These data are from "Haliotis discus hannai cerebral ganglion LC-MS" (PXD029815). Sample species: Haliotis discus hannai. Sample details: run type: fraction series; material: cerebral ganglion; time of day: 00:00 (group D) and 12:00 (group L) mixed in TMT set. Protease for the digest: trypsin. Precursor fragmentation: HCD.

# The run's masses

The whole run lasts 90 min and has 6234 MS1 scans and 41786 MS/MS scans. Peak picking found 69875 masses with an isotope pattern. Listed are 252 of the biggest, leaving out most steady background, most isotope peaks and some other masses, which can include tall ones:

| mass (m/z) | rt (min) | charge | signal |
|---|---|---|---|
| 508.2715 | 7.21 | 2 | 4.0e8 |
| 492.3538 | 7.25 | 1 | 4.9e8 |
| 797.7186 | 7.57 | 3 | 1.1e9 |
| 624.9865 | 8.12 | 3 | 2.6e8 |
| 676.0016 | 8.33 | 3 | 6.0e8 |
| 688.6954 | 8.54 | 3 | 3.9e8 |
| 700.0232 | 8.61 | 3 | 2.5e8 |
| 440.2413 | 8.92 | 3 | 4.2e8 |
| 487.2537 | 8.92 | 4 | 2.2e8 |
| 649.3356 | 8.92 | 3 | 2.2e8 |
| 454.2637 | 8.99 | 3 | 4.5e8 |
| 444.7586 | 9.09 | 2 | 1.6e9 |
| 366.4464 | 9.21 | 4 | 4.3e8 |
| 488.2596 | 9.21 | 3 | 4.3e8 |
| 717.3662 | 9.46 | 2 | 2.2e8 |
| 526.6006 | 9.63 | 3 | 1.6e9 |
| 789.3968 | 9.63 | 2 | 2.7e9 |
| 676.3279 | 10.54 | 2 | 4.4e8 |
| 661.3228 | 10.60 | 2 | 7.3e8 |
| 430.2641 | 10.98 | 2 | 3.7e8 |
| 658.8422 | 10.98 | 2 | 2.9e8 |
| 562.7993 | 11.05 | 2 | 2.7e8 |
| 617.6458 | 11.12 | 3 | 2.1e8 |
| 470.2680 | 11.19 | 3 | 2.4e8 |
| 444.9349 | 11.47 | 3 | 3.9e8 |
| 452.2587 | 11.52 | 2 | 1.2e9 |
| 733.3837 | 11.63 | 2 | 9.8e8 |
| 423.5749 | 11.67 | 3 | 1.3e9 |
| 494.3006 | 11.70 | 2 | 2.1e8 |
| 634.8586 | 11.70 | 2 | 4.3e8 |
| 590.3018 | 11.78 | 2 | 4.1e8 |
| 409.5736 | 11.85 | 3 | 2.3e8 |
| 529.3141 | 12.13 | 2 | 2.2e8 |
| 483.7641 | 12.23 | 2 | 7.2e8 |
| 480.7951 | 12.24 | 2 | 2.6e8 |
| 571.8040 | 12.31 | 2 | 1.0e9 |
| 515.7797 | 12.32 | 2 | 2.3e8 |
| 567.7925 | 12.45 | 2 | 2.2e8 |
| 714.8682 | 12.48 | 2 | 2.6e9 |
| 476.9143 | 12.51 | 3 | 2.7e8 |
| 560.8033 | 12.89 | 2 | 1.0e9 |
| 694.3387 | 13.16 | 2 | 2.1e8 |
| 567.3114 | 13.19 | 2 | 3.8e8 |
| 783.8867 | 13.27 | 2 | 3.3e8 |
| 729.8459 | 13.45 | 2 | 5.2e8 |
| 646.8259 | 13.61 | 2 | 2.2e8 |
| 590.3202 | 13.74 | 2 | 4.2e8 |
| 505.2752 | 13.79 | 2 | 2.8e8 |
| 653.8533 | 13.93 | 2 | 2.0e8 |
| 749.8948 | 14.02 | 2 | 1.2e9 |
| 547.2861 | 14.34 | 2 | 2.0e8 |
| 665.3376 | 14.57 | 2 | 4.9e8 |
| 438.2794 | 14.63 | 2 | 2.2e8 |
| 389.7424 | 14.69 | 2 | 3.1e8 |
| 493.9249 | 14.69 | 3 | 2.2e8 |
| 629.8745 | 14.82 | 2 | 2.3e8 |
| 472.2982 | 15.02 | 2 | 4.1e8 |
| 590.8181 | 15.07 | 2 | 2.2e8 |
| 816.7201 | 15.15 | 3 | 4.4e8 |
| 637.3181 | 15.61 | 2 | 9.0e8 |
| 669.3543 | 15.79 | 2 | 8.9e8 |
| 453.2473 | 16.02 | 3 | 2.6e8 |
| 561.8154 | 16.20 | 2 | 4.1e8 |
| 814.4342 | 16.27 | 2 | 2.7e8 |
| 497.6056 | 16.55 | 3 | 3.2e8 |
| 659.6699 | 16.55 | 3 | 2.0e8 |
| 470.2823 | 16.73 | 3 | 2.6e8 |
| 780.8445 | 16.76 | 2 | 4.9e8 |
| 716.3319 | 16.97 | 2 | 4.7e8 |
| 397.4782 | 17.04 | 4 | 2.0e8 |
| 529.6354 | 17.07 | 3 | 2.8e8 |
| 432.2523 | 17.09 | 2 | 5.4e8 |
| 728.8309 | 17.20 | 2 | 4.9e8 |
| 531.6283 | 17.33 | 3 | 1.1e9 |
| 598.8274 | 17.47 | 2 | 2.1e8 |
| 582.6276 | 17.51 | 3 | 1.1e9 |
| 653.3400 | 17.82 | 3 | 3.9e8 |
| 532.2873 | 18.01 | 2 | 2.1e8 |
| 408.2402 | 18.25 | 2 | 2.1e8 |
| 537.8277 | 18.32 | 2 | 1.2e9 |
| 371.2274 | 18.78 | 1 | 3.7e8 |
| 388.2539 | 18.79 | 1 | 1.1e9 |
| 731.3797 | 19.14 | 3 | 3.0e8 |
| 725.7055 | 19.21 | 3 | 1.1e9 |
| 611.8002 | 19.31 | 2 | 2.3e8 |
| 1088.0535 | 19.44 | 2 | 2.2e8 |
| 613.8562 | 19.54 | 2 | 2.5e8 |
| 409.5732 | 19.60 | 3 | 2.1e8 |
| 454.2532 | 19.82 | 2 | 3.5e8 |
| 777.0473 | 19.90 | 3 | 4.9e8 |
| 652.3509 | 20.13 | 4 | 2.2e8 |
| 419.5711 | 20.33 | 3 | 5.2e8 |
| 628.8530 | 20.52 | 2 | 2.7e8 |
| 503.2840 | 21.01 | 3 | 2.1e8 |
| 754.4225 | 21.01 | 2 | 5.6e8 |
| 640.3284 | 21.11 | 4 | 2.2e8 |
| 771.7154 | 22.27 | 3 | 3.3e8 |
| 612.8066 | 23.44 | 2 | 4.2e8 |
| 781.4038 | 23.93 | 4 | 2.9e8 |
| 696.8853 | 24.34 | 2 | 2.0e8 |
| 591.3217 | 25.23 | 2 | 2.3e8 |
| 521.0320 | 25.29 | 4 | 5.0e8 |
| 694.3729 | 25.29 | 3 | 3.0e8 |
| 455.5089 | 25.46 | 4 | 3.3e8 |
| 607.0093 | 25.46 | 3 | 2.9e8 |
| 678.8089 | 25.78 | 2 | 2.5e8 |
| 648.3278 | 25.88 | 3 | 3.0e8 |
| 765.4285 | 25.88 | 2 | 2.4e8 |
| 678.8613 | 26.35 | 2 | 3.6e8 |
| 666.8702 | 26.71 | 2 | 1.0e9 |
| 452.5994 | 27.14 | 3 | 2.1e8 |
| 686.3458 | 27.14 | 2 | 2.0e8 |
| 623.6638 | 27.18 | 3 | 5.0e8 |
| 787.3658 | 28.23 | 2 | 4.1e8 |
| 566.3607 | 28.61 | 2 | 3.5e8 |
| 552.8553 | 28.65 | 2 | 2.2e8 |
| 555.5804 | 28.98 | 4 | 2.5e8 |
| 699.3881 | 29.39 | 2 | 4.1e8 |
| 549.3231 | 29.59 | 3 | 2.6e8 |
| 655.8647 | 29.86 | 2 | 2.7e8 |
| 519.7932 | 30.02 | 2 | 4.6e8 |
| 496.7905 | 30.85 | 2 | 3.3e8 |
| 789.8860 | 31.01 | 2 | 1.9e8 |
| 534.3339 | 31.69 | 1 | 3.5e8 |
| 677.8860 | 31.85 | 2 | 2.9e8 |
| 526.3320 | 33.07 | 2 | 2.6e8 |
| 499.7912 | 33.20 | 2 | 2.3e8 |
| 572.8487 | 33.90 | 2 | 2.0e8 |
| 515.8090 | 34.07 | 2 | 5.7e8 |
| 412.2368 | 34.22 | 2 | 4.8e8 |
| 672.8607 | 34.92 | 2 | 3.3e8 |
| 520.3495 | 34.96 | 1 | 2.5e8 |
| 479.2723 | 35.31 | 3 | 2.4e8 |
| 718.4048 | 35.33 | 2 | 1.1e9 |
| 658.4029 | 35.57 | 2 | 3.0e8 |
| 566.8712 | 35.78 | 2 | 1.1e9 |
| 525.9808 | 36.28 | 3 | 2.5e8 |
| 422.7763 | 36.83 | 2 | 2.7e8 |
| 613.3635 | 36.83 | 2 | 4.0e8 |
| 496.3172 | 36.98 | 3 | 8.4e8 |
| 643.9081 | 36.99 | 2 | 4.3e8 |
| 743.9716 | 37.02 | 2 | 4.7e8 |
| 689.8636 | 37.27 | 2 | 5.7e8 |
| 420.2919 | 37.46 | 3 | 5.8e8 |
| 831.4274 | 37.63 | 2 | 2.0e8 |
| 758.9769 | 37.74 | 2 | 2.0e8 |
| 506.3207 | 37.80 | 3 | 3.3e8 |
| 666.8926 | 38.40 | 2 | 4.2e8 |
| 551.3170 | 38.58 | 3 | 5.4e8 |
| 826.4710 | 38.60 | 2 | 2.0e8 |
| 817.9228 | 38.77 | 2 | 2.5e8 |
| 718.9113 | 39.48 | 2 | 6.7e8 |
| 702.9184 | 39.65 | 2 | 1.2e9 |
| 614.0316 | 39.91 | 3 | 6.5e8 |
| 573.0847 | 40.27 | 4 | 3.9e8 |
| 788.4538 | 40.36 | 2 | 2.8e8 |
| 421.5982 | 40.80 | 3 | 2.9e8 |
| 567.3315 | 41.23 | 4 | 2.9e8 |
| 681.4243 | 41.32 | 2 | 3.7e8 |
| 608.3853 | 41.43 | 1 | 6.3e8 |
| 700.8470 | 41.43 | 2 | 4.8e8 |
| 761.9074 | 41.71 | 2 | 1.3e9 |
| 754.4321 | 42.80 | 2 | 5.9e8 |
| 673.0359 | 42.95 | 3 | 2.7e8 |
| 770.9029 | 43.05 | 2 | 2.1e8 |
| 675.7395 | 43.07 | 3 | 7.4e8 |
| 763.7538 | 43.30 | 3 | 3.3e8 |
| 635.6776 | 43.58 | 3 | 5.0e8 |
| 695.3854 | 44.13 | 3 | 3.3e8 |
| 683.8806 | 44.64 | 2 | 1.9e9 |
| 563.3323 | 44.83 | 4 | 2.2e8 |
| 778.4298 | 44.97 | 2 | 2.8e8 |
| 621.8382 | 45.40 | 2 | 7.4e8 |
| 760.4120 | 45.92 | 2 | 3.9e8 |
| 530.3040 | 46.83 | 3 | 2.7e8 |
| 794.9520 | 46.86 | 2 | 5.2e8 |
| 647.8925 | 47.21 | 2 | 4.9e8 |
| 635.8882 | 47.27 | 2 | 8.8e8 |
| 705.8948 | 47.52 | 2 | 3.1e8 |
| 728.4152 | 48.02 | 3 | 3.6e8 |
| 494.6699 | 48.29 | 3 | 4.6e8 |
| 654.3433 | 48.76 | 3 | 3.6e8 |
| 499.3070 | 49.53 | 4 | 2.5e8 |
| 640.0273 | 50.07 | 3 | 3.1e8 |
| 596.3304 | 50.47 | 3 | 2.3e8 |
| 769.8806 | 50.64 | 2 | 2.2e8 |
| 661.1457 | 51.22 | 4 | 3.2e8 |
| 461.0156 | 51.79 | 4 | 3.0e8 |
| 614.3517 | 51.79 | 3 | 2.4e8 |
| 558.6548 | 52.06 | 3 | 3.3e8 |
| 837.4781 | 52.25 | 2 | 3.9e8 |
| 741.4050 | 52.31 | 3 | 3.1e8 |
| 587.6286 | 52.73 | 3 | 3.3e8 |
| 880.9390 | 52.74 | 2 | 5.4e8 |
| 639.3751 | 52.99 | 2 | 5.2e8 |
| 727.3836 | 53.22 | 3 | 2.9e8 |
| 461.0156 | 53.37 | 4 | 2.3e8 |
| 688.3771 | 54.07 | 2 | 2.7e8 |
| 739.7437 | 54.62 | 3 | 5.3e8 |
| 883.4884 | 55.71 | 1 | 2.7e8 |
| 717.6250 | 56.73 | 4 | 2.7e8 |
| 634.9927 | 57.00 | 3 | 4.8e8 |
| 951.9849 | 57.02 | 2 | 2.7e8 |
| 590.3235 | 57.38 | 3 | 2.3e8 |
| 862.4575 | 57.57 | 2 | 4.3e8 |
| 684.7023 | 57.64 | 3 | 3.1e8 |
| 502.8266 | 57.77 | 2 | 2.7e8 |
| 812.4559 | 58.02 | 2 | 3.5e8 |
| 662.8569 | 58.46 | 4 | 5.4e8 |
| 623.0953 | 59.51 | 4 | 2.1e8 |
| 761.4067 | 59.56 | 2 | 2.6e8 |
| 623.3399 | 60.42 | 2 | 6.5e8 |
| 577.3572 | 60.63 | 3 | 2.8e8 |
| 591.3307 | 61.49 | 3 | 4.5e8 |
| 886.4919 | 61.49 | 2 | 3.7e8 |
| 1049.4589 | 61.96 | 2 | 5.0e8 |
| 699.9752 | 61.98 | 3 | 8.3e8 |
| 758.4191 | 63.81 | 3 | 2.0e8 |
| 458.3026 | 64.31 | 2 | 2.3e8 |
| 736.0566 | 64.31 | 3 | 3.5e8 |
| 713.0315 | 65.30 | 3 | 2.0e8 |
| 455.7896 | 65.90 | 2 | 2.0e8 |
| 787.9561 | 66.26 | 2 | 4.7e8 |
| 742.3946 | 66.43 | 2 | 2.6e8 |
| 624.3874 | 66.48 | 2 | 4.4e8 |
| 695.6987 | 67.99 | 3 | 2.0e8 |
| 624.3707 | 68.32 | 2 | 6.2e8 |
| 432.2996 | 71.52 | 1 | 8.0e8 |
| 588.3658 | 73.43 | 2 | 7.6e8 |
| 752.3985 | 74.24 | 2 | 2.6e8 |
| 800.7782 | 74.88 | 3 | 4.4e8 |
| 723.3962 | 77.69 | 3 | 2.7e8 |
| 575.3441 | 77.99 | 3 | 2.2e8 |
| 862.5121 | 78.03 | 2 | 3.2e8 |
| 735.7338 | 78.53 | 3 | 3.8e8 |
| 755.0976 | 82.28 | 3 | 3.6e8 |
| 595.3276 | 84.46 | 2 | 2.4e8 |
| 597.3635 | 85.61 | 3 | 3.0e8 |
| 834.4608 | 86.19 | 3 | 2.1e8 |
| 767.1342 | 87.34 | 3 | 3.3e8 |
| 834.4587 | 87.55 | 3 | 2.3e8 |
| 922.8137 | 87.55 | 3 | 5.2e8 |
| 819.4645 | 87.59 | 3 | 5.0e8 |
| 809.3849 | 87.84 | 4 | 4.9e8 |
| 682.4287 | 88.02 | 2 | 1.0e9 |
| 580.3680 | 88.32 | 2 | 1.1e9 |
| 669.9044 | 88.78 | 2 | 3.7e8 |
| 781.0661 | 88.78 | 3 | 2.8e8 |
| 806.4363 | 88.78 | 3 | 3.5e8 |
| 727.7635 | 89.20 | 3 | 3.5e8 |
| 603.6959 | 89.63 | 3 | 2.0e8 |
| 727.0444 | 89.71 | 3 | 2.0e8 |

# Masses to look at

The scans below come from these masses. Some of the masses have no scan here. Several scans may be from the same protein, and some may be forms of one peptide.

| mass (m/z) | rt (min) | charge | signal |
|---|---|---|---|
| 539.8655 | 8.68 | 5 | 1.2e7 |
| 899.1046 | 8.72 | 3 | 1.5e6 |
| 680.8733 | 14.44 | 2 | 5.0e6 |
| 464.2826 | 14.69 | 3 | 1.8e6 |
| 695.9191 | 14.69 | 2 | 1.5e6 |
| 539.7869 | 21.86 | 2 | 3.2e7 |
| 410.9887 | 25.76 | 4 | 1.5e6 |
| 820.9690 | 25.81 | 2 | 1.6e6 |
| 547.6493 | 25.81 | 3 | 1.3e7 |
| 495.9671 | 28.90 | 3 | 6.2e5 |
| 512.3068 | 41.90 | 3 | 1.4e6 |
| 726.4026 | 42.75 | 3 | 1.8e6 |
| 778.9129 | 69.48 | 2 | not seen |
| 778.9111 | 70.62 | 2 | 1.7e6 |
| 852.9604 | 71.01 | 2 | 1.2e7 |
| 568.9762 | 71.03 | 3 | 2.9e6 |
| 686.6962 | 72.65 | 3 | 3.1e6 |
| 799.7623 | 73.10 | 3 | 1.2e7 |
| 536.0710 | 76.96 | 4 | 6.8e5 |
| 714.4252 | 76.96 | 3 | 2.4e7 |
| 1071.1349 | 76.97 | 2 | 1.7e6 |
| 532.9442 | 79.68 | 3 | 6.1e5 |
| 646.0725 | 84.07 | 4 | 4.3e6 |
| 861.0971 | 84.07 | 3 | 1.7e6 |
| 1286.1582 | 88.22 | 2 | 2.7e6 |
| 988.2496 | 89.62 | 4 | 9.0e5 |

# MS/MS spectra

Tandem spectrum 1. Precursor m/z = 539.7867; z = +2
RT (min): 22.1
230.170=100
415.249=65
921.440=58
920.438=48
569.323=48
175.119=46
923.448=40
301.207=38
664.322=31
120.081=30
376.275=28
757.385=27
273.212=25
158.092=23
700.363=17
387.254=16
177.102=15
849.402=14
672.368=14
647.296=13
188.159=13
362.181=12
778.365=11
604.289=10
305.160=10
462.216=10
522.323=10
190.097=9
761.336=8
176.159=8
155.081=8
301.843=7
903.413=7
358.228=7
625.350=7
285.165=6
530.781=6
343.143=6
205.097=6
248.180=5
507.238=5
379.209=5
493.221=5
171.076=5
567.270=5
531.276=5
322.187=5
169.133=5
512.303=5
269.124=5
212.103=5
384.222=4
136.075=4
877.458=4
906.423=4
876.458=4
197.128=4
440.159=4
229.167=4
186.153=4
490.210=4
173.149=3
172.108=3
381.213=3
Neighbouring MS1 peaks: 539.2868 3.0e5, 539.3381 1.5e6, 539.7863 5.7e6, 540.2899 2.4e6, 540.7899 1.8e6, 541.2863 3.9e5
Candidates: {"(+229.16)-ANPGMGFR": 0.99}
From: Sodium/potassium-transporting ATPase subunit beta (A0A386IQA0, Haliotis discus)
Ion assignments:
cleaved tag: 230.170
b2: 415.249
b4: 569.323
y1: 175.119
b1: 301.207
y6: 664.322
F immonium: 120.081
b6: 757.385
a1: 273.212
y1-NH3: 158.092
b5: 700.363
a2: 387.254
int(GF-CO): 177.102
a5: 672.368
y6-NH3: 647.296
y3-NH3: 362.181
y7: 778.365
y2-NH3: 305.160
y7-NH3: 761.336
int(PG): 155.081
precursor-H2O++: 530.781
int(PGMG): 343.143
int(GF): 205.097
y3: 379.209
y4-NH3: 493.221
y5: 567.270
precursor-NH3++: 531.276
y2: 322.187
b3: 512.303
int(NPG): 269.124
int(NP): 212.103
int(PGMGF): 490.210

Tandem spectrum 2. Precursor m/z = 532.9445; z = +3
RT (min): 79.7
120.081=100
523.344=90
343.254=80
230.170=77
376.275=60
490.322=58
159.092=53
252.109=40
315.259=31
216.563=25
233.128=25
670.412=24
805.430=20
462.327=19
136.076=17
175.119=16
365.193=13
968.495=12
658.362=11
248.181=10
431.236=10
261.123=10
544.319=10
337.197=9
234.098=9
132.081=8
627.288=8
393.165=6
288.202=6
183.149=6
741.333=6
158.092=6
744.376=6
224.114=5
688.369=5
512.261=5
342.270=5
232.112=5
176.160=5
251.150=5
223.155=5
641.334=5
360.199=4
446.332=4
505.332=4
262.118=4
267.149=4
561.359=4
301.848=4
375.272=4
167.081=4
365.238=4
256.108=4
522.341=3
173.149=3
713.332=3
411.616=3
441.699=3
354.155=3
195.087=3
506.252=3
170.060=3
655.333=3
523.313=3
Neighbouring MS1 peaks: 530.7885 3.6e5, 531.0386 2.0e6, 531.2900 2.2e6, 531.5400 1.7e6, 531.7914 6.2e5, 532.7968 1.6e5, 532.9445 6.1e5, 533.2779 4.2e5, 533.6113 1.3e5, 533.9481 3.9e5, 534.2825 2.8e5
Candidates: {"GGHIFDNWFFK(+229.16)": 0.99}
From: Hemocyanin type 2 (A0A7R6MNQ8, Haliotis discus)
Ion assignments:
F immonium: 120.081
y2: 523.344
cleaved tag: 230.170
y1: 376.275
W immonium: 159.092
b3: 252.109
y3: 670.412
b4: 365.193
a4: 337.197
b3-H2O: 234.098
b6: 627.288
b7: 741.333
a3: 224.114
b5: 512.261
int(HI): 251.150
int(HI-CO): 223.155
y2-H2O: 505.332
a7: 713.332
int(GH): 195.087

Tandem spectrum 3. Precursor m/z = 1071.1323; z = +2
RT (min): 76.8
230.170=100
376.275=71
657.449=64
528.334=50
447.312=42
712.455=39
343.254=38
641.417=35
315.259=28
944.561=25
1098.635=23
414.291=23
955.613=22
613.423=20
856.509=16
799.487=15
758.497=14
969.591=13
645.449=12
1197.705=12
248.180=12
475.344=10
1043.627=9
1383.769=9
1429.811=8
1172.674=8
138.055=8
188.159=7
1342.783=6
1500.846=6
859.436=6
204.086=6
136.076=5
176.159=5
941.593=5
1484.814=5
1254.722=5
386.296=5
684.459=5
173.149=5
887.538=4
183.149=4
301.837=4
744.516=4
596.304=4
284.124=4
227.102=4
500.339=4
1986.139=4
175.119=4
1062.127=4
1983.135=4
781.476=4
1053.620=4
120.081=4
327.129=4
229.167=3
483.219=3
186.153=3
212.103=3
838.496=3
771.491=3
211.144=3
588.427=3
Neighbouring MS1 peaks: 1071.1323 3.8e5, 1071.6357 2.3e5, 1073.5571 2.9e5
Candidates: {"(+229.16)-IANLASGLEVGETPIAK(+229.16)": 0.99}
From: Sodium/potassium-transporting ATPase subunit alpha (A0A386IQA3, Haliotis discus)
Ion assignments:
cleaved tag: 230.170
y1: 376.275
y4: 657.449
b3: 528.334
y2: 447.312
b5: 712.455
b1: 343.254
b4: 641.417
a1: 315.259
y7: 944.561
b9: 1098.635
b2: 414.291
a4: 613.423
b7: 856.509
b6: 799.487
y5: 758.497
b8: 969.591
b10: 1197.705
y8: 1043.627
b12: 1383.769
y12: 1429.811
y9: 1172.674
y11: 1342.783
y13: 1500.846
a8: 941.593
b13: 1484.814
b11: 1254.722
a2: 386.296
a5: 684.459
y6: 887.538
int(PI-CO): 183.149
a3: 500.339
precursor-H2O++: 1062.127
b6-H2O: 781.476
b7-H2O: 838.496
a6: 771.491
int(PI): 211.144

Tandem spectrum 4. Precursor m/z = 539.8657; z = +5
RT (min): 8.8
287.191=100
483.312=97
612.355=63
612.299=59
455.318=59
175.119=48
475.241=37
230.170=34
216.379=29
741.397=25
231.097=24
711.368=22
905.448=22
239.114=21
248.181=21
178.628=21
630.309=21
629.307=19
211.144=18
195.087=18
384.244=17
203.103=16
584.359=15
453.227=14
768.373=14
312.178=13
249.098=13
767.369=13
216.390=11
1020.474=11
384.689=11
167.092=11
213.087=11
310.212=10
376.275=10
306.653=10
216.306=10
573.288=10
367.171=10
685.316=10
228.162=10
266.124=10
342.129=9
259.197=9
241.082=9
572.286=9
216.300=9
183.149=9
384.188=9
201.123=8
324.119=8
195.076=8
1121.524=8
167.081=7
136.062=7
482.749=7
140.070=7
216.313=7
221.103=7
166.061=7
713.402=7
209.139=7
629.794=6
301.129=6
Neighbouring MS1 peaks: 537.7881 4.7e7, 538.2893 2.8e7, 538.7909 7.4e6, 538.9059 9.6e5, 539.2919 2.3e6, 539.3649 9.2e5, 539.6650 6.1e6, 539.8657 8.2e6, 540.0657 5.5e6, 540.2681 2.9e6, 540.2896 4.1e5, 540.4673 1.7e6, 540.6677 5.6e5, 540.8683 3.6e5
Candidates: {"(+229.16)-GPVEETEVTHQHTDGHVHYHR picked at isotope +1": 0.98}
From: Hemocyanin type 2 (A0A7R6MNQ8, Haliotis discus)
Ion assignments:
b1: 287.191
b3: 483.312
b4: 612.355
y4: 612.299
a3: 455.318
y1: 175.119
y3: 475.241
cleaved tag: 230.170
b5: 741.397
int(ET): 231.097
y5: 711.368
y7: 905.448
int(TH): 239.114
int(GH): 195.087
b2: 384.244
int(ET-CO): 203.103
a4: 584.359
y7++: 453.227
y2: 312.178
y8: 1020.474
int(GH-CO): 167.092
int(ET-H2O): 213.087
y4++: 306.653
int(THQ): 367.171
y11-NH3++: 685.316
int(HQ): 266.124
a1: 259.197
int(VT): 201.123
y9: 1121.524
int(TH-H2O): 221.103
a5: 713.402
y10++: 629.794
int(HY): 301.129

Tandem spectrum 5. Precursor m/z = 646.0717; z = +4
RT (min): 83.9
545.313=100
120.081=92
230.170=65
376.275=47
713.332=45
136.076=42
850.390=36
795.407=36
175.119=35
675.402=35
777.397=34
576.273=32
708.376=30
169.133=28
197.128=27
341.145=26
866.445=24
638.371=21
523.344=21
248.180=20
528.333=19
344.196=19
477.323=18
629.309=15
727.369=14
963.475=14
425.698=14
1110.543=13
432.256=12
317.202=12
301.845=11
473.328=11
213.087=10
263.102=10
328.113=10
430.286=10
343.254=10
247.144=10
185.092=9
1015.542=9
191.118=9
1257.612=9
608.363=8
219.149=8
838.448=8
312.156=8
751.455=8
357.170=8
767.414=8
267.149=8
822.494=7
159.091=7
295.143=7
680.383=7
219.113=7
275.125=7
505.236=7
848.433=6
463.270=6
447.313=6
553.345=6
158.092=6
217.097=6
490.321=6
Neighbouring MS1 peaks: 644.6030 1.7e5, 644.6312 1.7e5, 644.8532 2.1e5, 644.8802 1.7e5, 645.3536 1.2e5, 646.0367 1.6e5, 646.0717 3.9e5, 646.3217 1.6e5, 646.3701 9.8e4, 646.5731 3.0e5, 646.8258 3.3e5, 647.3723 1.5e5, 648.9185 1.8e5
Candidates: {"(+229.16)-SLDYSAFDPVFFLHHANTDR": 0.99}
From: Hemocyanin type 2 (A0A7R6MNQ8, Haliotis discus)
Ion assignments:
b3: 545.313
F immonium: 120.081
cleaved tag: 230.170
y6: 713.332
Y immonium: 136.076
y7: 850.390
b5: 795.407
y1: 175.119
b5-H2O: 777.397
y5: 576.273
b4: 708.376
int(PV-CO): 169.133
int(PV): 197.128
b6: 866.445
int(PVF): 344.196
y10++: 629.309
y12++: 727.369
y8: 963.475
y7++: 425.698
y9: 1110.543
b1: 317.202
int(DP): 213.087
int(FD): 263.102
b2: 430.286
int(VF): 247.144
int(DP-CO): 185.092
int(AF-CO): 191.118
y10: 1257.612
int(VF-CO): 219.149
a6: 838.448
int(DPV): 312.156
y6++: 357.170
a5: 767.414
int(FF-CO): 267.149
int(FF): 295.143
a4: 680.383
int(AF): 219.113
int(HH): 275.125
y4: 505.236
b6-H2O: 848.433
y1-NH3: 158.092

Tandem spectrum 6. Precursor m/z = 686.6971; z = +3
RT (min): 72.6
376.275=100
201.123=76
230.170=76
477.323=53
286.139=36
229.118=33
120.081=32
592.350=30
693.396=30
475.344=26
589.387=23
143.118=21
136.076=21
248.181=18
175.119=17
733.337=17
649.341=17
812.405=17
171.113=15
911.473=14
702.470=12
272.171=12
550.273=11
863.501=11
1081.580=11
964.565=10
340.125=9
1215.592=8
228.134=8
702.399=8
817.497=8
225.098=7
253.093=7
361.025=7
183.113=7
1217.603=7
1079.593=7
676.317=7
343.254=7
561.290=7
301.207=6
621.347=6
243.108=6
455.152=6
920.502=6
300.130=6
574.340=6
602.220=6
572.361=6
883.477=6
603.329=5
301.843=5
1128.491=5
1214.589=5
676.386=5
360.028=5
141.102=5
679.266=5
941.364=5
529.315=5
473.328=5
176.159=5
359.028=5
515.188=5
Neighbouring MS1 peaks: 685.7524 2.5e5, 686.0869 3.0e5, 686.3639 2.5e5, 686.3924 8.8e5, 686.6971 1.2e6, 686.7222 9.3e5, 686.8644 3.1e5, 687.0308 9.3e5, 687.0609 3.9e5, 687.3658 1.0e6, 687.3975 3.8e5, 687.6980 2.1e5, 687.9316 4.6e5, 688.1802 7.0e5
Candidates: {"DLGLQLDSHDFDLNVK(+229.16)": 0.99}
From: Hemocyanin type 2 (A0A7R6MNQ8, Haliotis discus)
Ion assignments:
y1: 376.275
a2: 201.123
cleaved tag: 230.170
b3: 286.139
b2: 229.118
F immonium: 120.081
y2: 475.344
y3: 589.387
y4: 702.470
y6: 964.565
int(DSH): 340.125
y5: 817.497
y7: 1079.593
int(DSHD): 455.152
y3-NH3: 572.361
int(HDFD): 515.188

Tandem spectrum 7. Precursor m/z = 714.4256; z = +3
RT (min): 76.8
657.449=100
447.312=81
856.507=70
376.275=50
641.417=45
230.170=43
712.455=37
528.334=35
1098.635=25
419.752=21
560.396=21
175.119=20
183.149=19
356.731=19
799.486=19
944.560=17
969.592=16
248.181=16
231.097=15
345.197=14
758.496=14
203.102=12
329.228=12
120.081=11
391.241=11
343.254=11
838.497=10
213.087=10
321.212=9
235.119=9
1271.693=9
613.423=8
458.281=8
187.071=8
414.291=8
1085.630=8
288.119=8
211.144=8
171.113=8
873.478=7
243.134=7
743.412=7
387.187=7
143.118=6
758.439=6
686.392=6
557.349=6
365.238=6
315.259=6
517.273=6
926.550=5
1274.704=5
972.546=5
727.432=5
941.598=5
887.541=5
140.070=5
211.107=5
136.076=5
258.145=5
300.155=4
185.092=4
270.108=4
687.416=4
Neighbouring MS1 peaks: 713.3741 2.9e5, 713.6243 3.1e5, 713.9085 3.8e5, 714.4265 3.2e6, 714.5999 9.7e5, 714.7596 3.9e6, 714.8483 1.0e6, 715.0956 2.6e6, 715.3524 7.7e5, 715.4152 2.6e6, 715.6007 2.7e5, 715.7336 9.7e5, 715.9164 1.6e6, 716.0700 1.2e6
The same neutral mass as scan 3, at another charge and at about the same time. Shared peaks include that scan's b8, b9, y1, y2, y4, y5, y6 and y7.
Candidates: {"(+229.16)-IANLASGLEVGETPIAK(+229.16)": 0.99}
From: Sodium/potassium-transporting ATPase subunit alpha (A0A386IQA3, Haliotis discus)
Ion assignments:
y4: 657.449
y2: 447.312
b7: 856.507
y1: 376.275
b4: 641.417
cleaved tag: 230.170
b5: 712.455
b3: 528.334
b9: 1098.635
y3: 560.396
int(PI-CO): 183.149
b6: 799.486
y7: 944.560
b8: 969.592
int(ET): 231.097
y5: 758.496
int(ET-CO): 203.102
y4++: 329.228
b1: 343.254
b7-H2O: 838.497
int(ET-H2O): 213.087
a4: 613.423
int(GE): 187.071
b2: 414.291
int(GET): 288.119
int(PI): 211.144
int(GL): 171.113
int(LE): 243.134
int(SGLE): 387.187
int(GL-CO): 143.118
a1: 315.259
y7-H2O: 926.550
a8: 941.598
y6: 887.541
int(SGL): 258.145
int(GLE): 300.155
int(GET-H2O): 270.108

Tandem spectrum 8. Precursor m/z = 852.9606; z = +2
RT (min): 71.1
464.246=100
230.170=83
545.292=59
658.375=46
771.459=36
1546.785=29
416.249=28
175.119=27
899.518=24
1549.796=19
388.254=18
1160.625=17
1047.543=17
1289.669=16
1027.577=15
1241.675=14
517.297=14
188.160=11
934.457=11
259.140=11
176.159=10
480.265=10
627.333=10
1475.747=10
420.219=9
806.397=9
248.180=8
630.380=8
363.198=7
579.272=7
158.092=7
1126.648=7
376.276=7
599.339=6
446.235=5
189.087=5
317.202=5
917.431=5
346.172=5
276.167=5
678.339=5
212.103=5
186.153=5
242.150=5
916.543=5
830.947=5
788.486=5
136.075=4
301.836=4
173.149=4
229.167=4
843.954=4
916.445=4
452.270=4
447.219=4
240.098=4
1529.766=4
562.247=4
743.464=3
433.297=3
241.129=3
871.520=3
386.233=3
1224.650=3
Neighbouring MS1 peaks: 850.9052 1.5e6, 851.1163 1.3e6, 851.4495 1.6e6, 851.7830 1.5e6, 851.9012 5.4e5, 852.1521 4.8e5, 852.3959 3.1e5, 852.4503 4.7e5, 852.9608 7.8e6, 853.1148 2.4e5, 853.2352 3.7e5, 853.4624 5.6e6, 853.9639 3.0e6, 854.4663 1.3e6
Candidates: {"(+229.16)-WELLQQVDTSTR": 0.99}
From: Keratin, type II cytoskeletal 1 (KRT1, P04264, Homo sapiens) (or a close relative), a common contaminant
Ion assignments:
y4: 464.246
cleaved tag: 230.170
b2: 545.292
b3: 658.375
b4: 771.459
b1: 416.249
y1: 175.119
b5: 899.518
a1: 388.254
y10: 1160.625
y9: 1047.543
y11: 1289.669
b6: 1027.577
b8: 1241.675
a2: 517.297
y8: 934.457
y2-NH3: 259.140
y7: 806.397
a3: 630.380
y3: 363.198
y5: 579.272
y1-NH3: 158.092
b7: 1126.648
y4-H2O: 446.235
int(TS): 189.087
y8-NH3: 917.431
y3-NH3: 346.172
y2: 276.167
y6: 678.339
int(LQ): 242.150
precursor-H2O++: 843.954
y8-H2O: 916.445
y4-NH3: 447.219
y5-NH3: 562.247
a4: 743.464
a5: 871.520
b8-NH3: 1224.650

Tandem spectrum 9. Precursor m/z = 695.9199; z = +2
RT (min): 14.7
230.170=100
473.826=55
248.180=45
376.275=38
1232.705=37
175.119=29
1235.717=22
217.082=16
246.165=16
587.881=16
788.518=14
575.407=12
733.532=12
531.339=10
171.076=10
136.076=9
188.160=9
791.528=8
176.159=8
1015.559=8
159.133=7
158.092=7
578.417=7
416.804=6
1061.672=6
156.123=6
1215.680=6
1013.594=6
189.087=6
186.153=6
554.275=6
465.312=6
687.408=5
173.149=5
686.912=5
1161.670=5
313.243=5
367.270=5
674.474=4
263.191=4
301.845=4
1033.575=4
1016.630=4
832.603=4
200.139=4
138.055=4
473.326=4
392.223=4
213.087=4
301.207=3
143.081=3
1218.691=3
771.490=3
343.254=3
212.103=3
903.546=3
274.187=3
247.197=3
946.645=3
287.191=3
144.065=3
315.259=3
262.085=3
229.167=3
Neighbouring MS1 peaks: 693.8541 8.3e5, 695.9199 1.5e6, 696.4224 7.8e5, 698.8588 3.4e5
Candidates: {"SEIDNVK(+229.16)K(+229.16)": 0.99}
From: Keratin, type II cytoskeletal 1 (KRT1, P04264, Homo sapiens) (or a close relative), a common contaminant
Ion assignments:
cleaved tag: 230.170
y4++: 473.826
y1: 376.275
b2: 217.082
y6++: 587.881
y2: 733.532
y5++: 531.339
b7: 1015.559
y5: 1061.672
a2: 189.087
y4-NH3++: 465.312
precursor-NH3++: 687.408
precursor-H2O++: 686.912
y3: 832.603
y4: 946.645

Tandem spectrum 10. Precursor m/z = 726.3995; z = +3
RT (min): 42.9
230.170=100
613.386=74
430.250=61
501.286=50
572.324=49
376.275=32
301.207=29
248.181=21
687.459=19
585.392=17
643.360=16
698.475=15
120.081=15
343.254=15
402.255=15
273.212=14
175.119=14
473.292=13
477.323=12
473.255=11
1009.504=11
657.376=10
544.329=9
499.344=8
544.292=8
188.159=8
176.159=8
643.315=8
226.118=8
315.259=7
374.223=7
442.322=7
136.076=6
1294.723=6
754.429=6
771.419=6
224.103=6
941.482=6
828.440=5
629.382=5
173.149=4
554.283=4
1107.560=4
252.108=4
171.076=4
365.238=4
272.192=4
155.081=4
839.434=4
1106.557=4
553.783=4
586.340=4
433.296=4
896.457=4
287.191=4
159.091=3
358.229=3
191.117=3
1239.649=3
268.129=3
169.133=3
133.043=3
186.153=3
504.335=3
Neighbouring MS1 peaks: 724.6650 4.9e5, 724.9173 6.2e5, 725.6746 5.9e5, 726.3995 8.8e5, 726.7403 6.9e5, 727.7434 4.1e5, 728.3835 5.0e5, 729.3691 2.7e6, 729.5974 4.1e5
Candidates: {"QPLRPFSDAINHNPITK(+229.16)": 0.55, "another sequence or form": 0.45}
From: Hemocyanin type 2 (A0A7R6MNQ8, Haliotis discus), if the peptide is right
Ion assignments:
cleaved tag: 230.170
y1: 376.275
y4: 687.459
F immonium: 120.081
y2: 477.323
b2: 226.118
b8: 941.482
y3-NH3++: 287.191
b11: 1239.649

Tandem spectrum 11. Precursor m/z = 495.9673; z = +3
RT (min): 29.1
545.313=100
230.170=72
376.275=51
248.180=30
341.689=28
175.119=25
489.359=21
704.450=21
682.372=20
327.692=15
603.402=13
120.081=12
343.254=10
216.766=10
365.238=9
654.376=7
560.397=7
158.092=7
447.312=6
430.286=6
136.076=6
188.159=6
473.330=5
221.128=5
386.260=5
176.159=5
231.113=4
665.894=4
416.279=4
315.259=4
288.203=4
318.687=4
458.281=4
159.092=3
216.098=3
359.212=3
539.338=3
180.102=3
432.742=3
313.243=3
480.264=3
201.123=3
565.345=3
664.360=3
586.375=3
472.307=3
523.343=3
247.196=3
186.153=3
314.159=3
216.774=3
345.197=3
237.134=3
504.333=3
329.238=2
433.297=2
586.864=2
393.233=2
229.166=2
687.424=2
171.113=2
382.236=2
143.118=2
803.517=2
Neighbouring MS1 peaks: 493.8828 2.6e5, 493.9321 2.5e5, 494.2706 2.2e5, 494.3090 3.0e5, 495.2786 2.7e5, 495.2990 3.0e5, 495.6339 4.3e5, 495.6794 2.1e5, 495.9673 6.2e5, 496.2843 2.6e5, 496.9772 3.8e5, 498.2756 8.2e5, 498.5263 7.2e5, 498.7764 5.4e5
Candidates: {"(+229.16)-LSDHVTNLK(+229.16) picked at isotope +1": 0.99}
From: Ferritin (E2E9D9, Haliotis discus)
Ion assignments:
b3: 545.313
cleaved tag: 230.170
y1: 376.275
b4++: 341.689
y2: 489.359
y4: 704.450
b4: 682.372
y3: 603.402
b1: 343.254
a4: 654.376
b2: 430.286
a1: 315.259
int(TN): 216.098
b6-H2O++: 432.742
int(VT): 201.123
b4-H2O: 664.360
y3-NH3: 586.375
int(HV): 237.134
y4-NH3: 687.424
y5: 803.517

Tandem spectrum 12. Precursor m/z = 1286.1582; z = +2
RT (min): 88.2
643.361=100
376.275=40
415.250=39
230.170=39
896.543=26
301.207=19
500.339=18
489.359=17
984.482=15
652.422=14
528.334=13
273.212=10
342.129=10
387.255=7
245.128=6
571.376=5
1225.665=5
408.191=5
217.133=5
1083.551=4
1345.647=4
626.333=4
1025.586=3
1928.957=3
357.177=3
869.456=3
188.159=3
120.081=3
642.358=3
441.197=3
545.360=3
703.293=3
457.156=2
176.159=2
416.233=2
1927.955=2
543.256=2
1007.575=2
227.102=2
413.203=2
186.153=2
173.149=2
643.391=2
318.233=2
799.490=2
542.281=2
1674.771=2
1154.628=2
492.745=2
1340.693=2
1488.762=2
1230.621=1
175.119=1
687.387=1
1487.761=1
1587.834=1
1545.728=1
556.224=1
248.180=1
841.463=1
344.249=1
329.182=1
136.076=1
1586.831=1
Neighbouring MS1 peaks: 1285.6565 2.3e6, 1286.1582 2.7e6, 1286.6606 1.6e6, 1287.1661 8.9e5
Candidates: {"(+229.16)-ANIDPEDVFDAEEPFYIK(+229.16) picked at isotope +1": 0.99}
From: Hemocyanin type 2 (A0A7R6MNQ8, Haliotis discus)
Ion assignments:
b4: 643.361
y1: 376.275
b2: 415.250
cleaved tag: 230.170
y5: 896.543
b1: 301.207
a3: 500.339
y2: 489.359
b7: 984.482
y3: 652.422
b3: 528.334
a1: 273.212
int(DPE): 342.129
a2: 387.255
int(PF): 245.128
y8: 1225.665
int(PFY): 408.191
int(PF-CO): 217.133
b8: 1083.551
b10: 1345.647
b4-NH3: 626.333
y6: 1025.586
y14 M+1: 1928.957
b6: 869.456
F immonium: 120.081
int(PEDV): 441.197
int(PEDVFD): 703.293
int(DPED): 457.156
y14: 1927.955
y6-H2O: 1007.575
int(PE): 227.102
y4: 799.490
b13: 1674.771
y7: 1154.628
y9: 1340.693
y10 M+1: 1488.762
b9: 1230.621
y10: 1487.761
y11 M+1: 1587.834
b12: 1545.728
a6: 841.463
Y immonium: 136.076
y11: 1586.831

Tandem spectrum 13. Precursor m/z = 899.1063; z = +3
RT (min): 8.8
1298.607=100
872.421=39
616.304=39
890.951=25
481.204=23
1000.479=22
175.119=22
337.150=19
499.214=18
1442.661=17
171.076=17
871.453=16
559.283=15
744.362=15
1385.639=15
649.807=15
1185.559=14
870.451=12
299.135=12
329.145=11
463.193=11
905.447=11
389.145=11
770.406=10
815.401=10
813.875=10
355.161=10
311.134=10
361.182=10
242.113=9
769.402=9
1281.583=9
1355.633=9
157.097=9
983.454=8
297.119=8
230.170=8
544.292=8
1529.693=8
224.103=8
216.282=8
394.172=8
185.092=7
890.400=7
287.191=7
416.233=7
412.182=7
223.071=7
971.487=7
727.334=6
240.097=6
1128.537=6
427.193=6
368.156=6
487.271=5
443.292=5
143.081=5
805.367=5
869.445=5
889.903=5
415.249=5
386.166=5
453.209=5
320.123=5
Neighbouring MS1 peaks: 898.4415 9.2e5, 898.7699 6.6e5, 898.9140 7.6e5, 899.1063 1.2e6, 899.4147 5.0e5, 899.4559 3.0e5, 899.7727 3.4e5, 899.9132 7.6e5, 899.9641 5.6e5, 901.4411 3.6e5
Candidates: {"(+229.16)-GPVEETEVTHQHTDGHVHYHR picked at isotope +1": 0.45, "another sequence or form": 0.55}
From: Hemocyanin type 2 (A0A7R6MNQ8, Haliotis discus), if the peptide is right
Ion assignments:
y1: 175.119
y7: 905.447
b16-H2O++: 983.454
cleaved tag: 230.170
b1: 287.191
b7: 971.487

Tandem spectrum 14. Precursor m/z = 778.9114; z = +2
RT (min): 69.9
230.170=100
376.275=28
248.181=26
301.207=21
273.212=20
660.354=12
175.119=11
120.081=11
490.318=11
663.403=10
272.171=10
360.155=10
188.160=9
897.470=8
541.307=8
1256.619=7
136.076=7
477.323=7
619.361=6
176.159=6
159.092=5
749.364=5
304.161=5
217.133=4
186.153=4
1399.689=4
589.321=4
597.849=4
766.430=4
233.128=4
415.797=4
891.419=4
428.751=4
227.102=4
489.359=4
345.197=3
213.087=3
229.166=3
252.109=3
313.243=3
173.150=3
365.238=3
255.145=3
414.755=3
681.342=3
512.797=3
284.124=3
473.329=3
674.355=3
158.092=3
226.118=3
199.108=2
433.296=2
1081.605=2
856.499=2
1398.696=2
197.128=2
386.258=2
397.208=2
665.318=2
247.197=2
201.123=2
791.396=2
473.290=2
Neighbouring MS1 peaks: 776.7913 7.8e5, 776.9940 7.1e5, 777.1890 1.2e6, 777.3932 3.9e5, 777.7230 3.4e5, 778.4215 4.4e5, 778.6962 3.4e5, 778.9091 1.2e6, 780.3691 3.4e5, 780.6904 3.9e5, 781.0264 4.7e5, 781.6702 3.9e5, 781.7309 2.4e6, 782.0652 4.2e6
Candidates: {"(+229.16)-APFDMFENK(+229.16)": 0.99}
From: Heat shock protein 90 (D0V3X9, Haliotis discus)
Ion assignments:
cleaved tag: 230.170
y1: 376.275
b1: 301.207
a1: 273.212
b4: 660.354
F immonium: 120.081
y2: 490.318
int(PFD): 360.155
y5: 897.470
y8: 1256.619
y3: 619.361
y4: 766.430
b5: 791.396
y2-NH3: 473.290

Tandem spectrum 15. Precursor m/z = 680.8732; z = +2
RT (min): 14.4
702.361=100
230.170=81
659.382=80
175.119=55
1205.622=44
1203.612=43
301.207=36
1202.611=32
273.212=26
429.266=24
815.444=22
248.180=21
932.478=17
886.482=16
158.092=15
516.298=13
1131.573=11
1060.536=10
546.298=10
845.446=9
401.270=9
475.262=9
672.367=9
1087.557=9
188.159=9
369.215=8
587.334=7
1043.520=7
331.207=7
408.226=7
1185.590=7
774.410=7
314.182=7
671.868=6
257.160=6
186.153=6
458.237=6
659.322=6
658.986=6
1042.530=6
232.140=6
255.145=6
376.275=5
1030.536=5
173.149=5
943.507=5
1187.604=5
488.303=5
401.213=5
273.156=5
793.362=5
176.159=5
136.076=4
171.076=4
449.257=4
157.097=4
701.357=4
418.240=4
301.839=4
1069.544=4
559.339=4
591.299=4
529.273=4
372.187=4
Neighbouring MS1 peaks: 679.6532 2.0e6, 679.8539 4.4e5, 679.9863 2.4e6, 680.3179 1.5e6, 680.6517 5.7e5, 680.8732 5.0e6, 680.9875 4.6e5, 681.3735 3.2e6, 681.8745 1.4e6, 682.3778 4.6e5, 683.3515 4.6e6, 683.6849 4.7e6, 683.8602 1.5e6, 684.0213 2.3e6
Candidates: {"(+229.16)-AQSAN(+0.98)IAGSGVR": 0.99}
From: Hemocyanin type 2 (A0A7R6MNQ8, Haliotis discus)
Ion assignments:
b5: 702.361
cleaved tag: 230.170
y7: 659.382
y1: 175.119
b1: 301.207
a1: 273.212
b2: 429.266
b6: 815.444
y10: 932.478
b7: 886.482
y1-NH3: 158.092
b3: 516.298
y11: 1060.536
y6: 546.298
y9: 845.446
a2: 401.270
y5: 475.262
precursor-H2O++ M+1: 672.367
b10: 1087.557
b4: 587.334
y11-NH3: 1043.520
y3: 331.207
y8: 774.410
y3-NH3: 314.182
precursor-H2O++: 671.868
y2-NH3: 257.160
y5-NH3: 458.237
y11-H2O: 1042.530
b9: 1030.536
b8: 943.507
a3: 488.303
y4-NH3: 401.213
int(GV): 157.097
y4: 418.240
b10-H2O: 1069.544
a4: 559.339
y6-NH3: 529.273

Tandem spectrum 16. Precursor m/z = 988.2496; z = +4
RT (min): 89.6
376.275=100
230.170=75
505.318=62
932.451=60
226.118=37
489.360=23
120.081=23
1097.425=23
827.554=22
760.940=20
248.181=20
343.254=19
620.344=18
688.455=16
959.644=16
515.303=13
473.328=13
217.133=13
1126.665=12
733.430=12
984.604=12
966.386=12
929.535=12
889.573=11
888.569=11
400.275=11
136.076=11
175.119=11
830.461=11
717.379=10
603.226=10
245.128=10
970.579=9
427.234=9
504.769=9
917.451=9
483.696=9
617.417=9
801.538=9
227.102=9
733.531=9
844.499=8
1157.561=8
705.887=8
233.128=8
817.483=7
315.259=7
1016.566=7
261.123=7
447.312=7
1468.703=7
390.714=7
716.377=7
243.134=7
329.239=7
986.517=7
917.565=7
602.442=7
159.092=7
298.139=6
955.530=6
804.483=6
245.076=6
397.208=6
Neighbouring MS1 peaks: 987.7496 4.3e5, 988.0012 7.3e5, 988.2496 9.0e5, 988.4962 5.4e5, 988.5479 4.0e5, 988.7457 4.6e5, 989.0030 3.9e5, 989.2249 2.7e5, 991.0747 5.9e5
Candidates: {"(+229.16)-VADSNTDPQMMDFLEDEFLGEEVEMIK(+229.16)K(+229.16) picked at isotope +2": 0.90}
From: Ferritin (E2E9D9, Haliotis discus)
Ion assignments:
y1: 376.275
cleaved tag: 230.170
b7: 932.451
F immonium: 120.081
y9++: 760.940
y4-H2O: 959.644
b3: 515.303
b2: 400.275
b5 M+1: 717.379
int(PQMMD): 603.226
y2: 733.531
b9: 1157.561
y10++: 817.483
b5: 716.377
b1: 329.239
y12++: 955.530

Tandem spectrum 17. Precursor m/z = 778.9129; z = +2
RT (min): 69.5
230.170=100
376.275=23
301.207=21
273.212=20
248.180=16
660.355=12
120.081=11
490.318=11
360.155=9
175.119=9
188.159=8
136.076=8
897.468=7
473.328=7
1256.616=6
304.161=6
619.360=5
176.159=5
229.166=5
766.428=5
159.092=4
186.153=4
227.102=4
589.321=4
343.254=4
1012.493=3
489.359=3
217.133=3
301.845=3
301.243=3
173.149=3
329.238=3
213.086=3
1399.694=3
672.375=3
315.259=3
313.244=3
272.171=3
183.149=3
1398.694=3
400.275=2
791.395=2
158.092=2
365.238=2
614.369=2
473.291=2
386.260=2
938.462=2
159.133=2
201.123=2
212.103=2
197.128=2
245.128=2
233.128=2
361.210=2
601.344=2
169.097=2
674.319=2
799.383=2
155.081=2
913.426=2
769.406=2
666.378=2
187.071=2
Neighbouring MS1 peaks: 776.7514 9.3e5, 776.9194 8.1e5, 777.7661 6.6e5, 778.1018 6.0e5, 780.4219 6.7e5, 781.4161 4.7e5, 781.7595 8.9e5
The same precursor as scan 14 and at about the same time. Shared peaks include scan 14's b4, b5, y1, y2, y3, y4, y5 and y8.
Candidates: {"(+229.16)-APFDMFENK(+229.16)": 0.99}
From: Heat shock protein 90 (D0V3X9, Haliotis discus)
Ion assignments:
cleaved tag: 230.170
y1: 376.275
b1: 301.207
a1: 273.212
b4: 660.355
F immonium: 120.081
y2: 490.318
int(PFD): 360.155
y5: 897.468
y8: 1256.616
y3: 619.360
y4: 766.428
y6: 1012.493
b5: 791.395
y2-NH3: 473.291
b6: 938.462
y3-H2O: 601.344

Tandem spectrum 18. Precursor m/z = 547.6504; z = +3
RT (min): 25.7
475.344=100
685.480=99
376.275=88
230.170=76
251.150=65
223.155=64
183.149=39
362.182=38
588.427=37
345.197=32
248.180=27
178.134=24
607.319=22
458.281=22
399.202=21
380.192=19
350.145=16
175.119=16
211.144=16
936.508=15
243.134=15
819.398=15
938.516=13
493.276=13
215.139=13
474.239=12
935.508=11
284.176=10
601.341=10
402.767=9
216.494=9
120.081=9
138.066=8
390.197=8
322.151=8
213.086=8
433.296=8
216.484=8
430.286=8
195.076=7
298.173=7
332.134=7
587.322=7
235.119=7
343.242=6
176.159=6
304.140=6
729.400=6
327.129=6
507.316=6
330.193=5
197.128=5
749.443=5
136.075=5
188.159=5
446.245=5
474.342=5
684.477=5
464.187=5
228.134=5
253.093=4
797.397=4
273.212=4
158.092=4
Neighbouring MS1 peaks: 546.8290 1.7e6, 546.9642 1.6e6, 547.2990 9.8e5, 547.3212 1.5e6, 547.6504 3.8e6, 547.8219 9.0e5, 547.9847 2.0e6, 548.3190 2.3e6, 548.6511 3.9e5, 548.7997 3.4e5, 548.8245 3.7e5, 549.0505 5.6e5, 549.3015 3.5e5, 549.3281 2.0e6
Candidates: {"HLEINPDHPIVK(+229.16)": 0.99}
From: Heat shock protein 90 (D0V3X9, Haliotis discus)
Ion assignments:
y2: 475.344
y4: 685.480
y1: 376.275
cleaved tag: 230.170
b2: 251.150
a2: 223.155
int(PI-CO): 183.149
b3-H2O: 362.182
y3: 588.427
b5: 607.319
b3: 380.192
int(PDH): 350.145
int(PI): 211.144
int(LE): 243.134
b7: 819.398
b4: 493.276
int(LE-CO): 215.139
int(PD): 213.086
int(HP): 235.119
y4++: 343.242
int(NPD): 327.129
int(NPDH): 464.187
int(IN): 228.134
int(DH): 253.093

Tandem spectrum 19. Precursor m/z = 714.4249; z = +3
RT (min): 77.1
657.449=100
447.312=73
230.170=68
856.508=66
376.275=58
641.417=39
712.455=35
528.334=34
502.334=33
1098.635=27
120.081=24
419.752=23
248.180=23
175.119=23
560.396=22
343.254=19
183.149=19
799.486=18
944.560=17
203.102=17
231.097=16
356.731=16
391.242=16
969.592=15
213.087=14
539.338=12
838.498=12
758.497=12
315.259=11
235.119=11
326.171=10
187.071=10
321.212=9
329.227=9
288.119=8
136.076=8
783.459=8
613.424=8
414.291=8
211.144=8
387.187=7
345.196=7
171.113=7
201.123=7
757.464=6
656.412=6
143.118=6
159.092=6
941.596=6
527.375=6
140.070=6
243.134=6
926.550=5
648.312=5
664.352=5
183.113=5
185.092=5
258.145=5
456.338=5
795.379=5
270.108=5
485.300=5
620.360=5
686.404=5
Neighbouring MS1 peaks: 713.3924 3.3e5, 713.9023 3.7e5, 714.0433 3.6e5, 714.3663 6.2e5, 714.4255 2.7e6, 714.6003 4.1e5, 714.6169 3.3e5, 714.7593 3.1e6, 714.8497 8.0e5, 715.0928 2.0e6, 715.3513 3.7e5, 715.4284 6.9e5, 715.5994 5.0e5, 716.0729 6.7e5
The same precursor as scan 7 and at about the same time. The peaks in common include scan 7's b9, y1, y2, y3, y4, y4++, y5 and y7.
Candidates: {"(+229.16)-IANLASGLEVGETPIAK(+229.16)": 0.99}
From: Sodium/potassium-transporting ATPase subunit alpha (A0A386IQA3, Haliotis discus)
Ion assignments:
y4: 657.449
y2: 447.312
cleaved tag: 230.170
b7: 856.508
y1: 376.275
b4: 641.417
b5: 712.455
b3: 528.334
b9: 1098.635
y3: 560.396
b1: 343.254
int(PI-CO): 183.149
b6: 799.486
y7: 944.560
int(ET-CO): 203.102
int(ET): 231.097
b8: 969.592
int(ET-H2O): 213.087
b7-H2O: 838.498
y5: 758.497
a1: 315.259
int(GE): 187.071
y4++: 329.227
int(GET): 288.119
a4: 613.424
b2: 414.291
int(PI): 211.144
int(SGLE): 387.187
int(GL): 171.113
int(GL-CO): 143.118
a8: 941.596
int(LE): 243.134
y7-H2O: 926.550
int(SGL): 258.145
int(GET-H2O): 270.108

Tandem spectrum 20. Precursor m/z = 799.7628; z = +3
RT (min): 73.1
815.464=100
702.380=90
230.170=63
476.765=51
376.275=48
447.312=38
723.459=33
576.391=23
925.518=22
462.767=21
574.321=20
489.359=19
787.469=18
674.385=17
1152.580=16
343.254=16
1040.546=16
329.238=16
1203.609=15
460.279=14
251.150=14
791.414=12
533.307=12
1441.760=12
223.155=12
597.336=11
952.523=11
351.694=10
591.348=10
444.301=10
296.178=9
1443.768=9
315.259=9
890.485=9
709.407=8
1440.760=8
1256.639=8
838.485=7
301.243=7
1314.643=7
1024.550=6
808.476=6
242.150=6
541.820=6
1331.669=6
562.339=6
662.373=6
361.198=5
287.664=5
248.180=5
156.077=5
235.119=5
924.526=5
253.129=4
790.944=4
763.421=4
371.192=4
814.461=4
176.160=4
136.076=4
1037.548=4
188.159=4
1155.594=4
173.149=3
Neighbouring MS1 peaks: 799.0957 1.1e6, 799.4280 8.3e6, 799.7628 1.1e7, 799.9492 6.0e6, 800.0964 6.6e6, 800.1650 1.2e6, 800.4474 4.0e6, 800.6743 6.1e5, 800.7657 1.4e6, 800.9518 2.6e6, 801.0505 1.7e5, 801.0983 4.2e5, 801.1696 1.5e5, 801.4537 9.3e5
Candidates: {"(+229.16)-VMNQLHLQYDSDFSLK(+229.16) picked at isotope +1": 0.99}
From: Hemocyanin type 2 (A0A7R6MNQ8, Haliotis discus)
Ion assignments:
b5: 815.464
b4: 702.380
cleaved tag: 230.170
b6++: 476.765
y1: 376.275
y4: 723.459
y3: 576.391
y6: 925.518
b3: 574.321
y2: 489.359
a5: 787.469
a4: 674.385
y7: 1040.546
b1: 329.238
y8: 1203.609
b2: 460.279
int(LH): 251.150
y11++: 791.414
b7++: 533.307
int(LH-CO): 223.155
b8++: 597.336
b6: 952.523
y5: 838.485
a1: 301.243
y9-NH3: 1314.643
int(QL): 242.150
y9: 1331.669
a6: 924.526
Y immonium: 136.076

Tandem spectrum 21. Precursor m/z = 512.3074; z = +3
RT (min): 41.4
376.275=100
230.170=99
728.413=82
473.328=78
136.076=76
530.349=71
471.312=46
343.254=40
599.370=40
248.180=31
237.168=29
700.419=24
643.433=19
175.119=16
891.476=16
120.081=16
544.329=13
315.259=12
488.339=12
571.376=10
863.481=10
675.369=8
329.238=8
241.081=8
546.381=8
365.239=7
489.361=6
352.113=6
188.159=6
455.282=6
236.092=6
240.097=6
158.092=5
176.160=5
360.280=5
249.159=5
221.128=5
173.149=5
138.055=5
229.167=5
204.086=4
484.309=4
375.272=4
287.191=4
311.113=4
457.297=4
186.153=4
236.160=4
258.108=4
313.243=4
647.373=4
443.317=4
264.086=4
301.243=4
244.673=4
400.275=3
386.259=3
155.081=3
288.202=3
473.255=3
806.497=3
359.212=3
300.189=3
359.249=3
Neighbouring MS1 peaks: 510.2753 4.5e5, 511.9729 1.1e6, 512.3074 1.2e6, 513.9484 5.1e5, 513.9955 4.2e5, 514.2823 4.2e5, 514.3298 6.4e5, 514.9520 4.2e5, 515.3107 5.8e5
Candidates: {"(+229.16)-LQQEYLGPK(+229.16) picked at isotope +1": 0.99}
From: Chaperonin containing T-complex polypeptide subunit zeta (H9AWU2, Haliotis discus)
Ion assignments:
y1: 376.275
cleaved tag: 230.170
b4: 728.413
y2: 473.328
Y immonium: 136.076
y3: 530.349
b2: 471.312
b1: 343.254
b3: 599.370
y2++: 237.168
a4: 700.419
y4: 643.433
b5: 891.476
a1: 315.259
a3: 571.376
a5: 863.481
int(QE-H2O): 240.097
int(QE): 258.108
a2: 443.317
int(GP): 155.081
y5: 806.497
y1-NH3: 359.249

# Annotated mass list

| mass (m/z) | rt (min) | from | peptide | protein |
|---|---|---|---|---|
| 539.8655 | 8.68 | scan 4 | (+229.16)-GPVEETEVTHQHTDGHVHYHR picked at isotope +1 | Hemocyanin type 2 (A0A7R6MNQ8) |
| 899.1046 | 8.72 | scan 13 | (+229.16)-GPVEETEVTHQHTDGHVHYHR picked at isotope +1 (only a guess) | Hemocyanin type 2 (A0A7R6MNQ8), if the peptide is right |
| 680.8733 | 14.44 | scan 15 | (+229.16)-AQSAN(+0.98)IAGSGVR | Hemocyanin type 2 (A0A7R6MNQ8) |
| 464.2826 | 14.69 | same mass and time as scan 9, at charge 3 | SEIDNVK(+229.16)K(+229.16) | KRT1 of Homo sapiens (or a close relative), a contaminant |
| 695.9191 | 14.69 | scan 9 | SEIDNVK(+229.16)K(+229.16) | KRT1 of Homo sapiens (or a close relative), a contaminant |
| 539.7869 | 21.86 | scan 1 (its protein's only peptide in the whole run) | (+229.16)-ANPGMGFR | Sodium/potassium-transporting ATPase subunit beta (A0A386IQA0) (rests on one peptide) |
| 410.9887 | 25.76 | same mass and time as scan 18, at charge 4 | HLEINPDHPIVK(+229.16) | Heat shock protein 90 (D0V3X9) |
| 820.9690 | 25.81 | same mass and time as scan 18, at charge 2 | HLEINPDHPIVK(+229.16) | Heat shock protein 90 (D0V3X9) |
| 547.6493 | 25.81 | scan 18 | HLEINPDHPIVK(+229.16) | Heat shock protein 90 (D0V3X9) |
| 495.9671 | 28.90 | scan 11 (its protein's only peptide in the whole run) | (+229.16)-LSDHVTNLK(+229.16) picked at isotope +1 | Ferritin (E2E9D9) (rests on one peptide) |
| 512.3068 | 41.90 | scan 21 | (+229.16)-LQQEYLGPK(+229.16) picked at isotope +1 | Chaperonin containing T-complex polypeptide subunit zeta (H9AWU2) |
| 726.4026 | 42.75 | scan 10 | QPLRPFSDAINHNPITK(+229.16) (uncertain) | Hemocyanin type 2 (A0A7R6MNQ8), if the peptide is right |
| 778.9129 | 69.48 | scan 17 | (+229.16)-APFDMFENK(+229.16) | Heat shock protein 90 (D0V3X9) |
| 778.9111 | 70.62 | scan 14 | (+229.16)-APFDMFENK(+229.16) | Heat shock protein 90 (D0V3X9) |
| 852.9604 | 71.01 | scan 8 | (+229.16)-WELLQQVDTSTR | KRT1 of Homo sapiens (or a close relative), a contaminant |
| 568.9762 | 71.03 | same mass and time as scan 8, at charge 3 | (+229.16)-WELLQQVDTSTR | KRT1 of Homo sapiens (or a close relative), a contaminant |
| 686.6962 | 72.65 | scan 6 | DLGLQLDSHDFDLNVK(+229.16) | Hemocyanin type 2 (A0A7R6MNQ8) |
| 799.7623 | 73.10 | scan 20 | (+229.16)-VMNQLHLQYDSDFSLK(+229.16) picked at isotope +1 | Hemocyanin type 2 (A0A7R6MNQ8) |
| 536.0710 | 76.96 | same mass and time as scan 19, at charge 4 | (+229.16)-IANLASGLEVGETPIAK(+229.16) | Sodium/potassium-transporting ATPase subunit alpha (A0A386IQA3) |
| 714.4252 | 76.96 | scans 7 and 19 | (+229.16)-IANLASGLEVGETPIAK(+229.16) | Sodium/potassium-transporting ATPase subunit alpha (A0A386IQA3) |
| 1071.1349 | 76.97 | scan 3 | (+229.16)-IANLASGLEVGETPIAK(+229.16) | Sodium/potassium-transporting ATPase subunit alpha (A0A386IQA3) |
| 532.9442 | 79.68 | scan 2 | GGHIFDNWFFK(+229.16) | Hemocyanin type 2 (A0A7R6MNQ8) |
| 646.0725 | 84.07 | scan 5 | (+229.16)-SLDYSAFDPVFFLHHANTDR | Hemocyanin type 2 (A0A7R6MNQ8) |
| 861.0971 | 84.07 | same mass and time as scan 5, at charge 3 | (+229.16)-SLDYSAFDPVFFLHHANTDR | Hemocyanin type 2 (A0A7R6MNQ8) |
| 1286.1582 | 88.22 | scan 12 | (+229.16)-ANIDPEDVFDAEEPFYIK(+229.16) picked at isotope +1 | Hemocyanin type 2 (A0A7R6MNQ8) |
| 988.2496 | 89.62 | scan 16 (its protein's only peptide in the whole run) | (+229.16)-VADSNTDPQMMDFLEDEFLGEEVEMIK(+229.16)K(+229.16) picked at isotope +2 | Ferritin (E2E9D9) (rests on one peptide) |

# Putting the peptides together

- Scans 2, 4, 5, 6, 12, 15 and 20: 7 peptides of Hemocyanin type 2 (A0A7R6MNQ8, Haliotis discus). These scans cover residues 1419-1438, 1592-1607, 1795-1805, 2423-2440, 2474-2485, 2829-2844 and 2874-2894 of its 3426 residues. Scans 10 and 13 may belong here too.
- Scans 8 and 9: 2 peptides of Keratin, type II cytoskeletal 1 (KRT1, P04264, Homo sapiens), a common contaminant. These scans cover residues 212-223 and 410-417 of its 644 residues.
- Scans 11 and 16: 2 peptides of Ferritin (E2E9D9, Haliotis discus). These scans cover residues 118-154 of its 171 residues.
- Scans 14, 17 and 18: 2 peptides of Heat shock protein 90 (D0V3X9, Haliotis discus). These scans cover residues 342-350 and 628-639 of its 728 residues.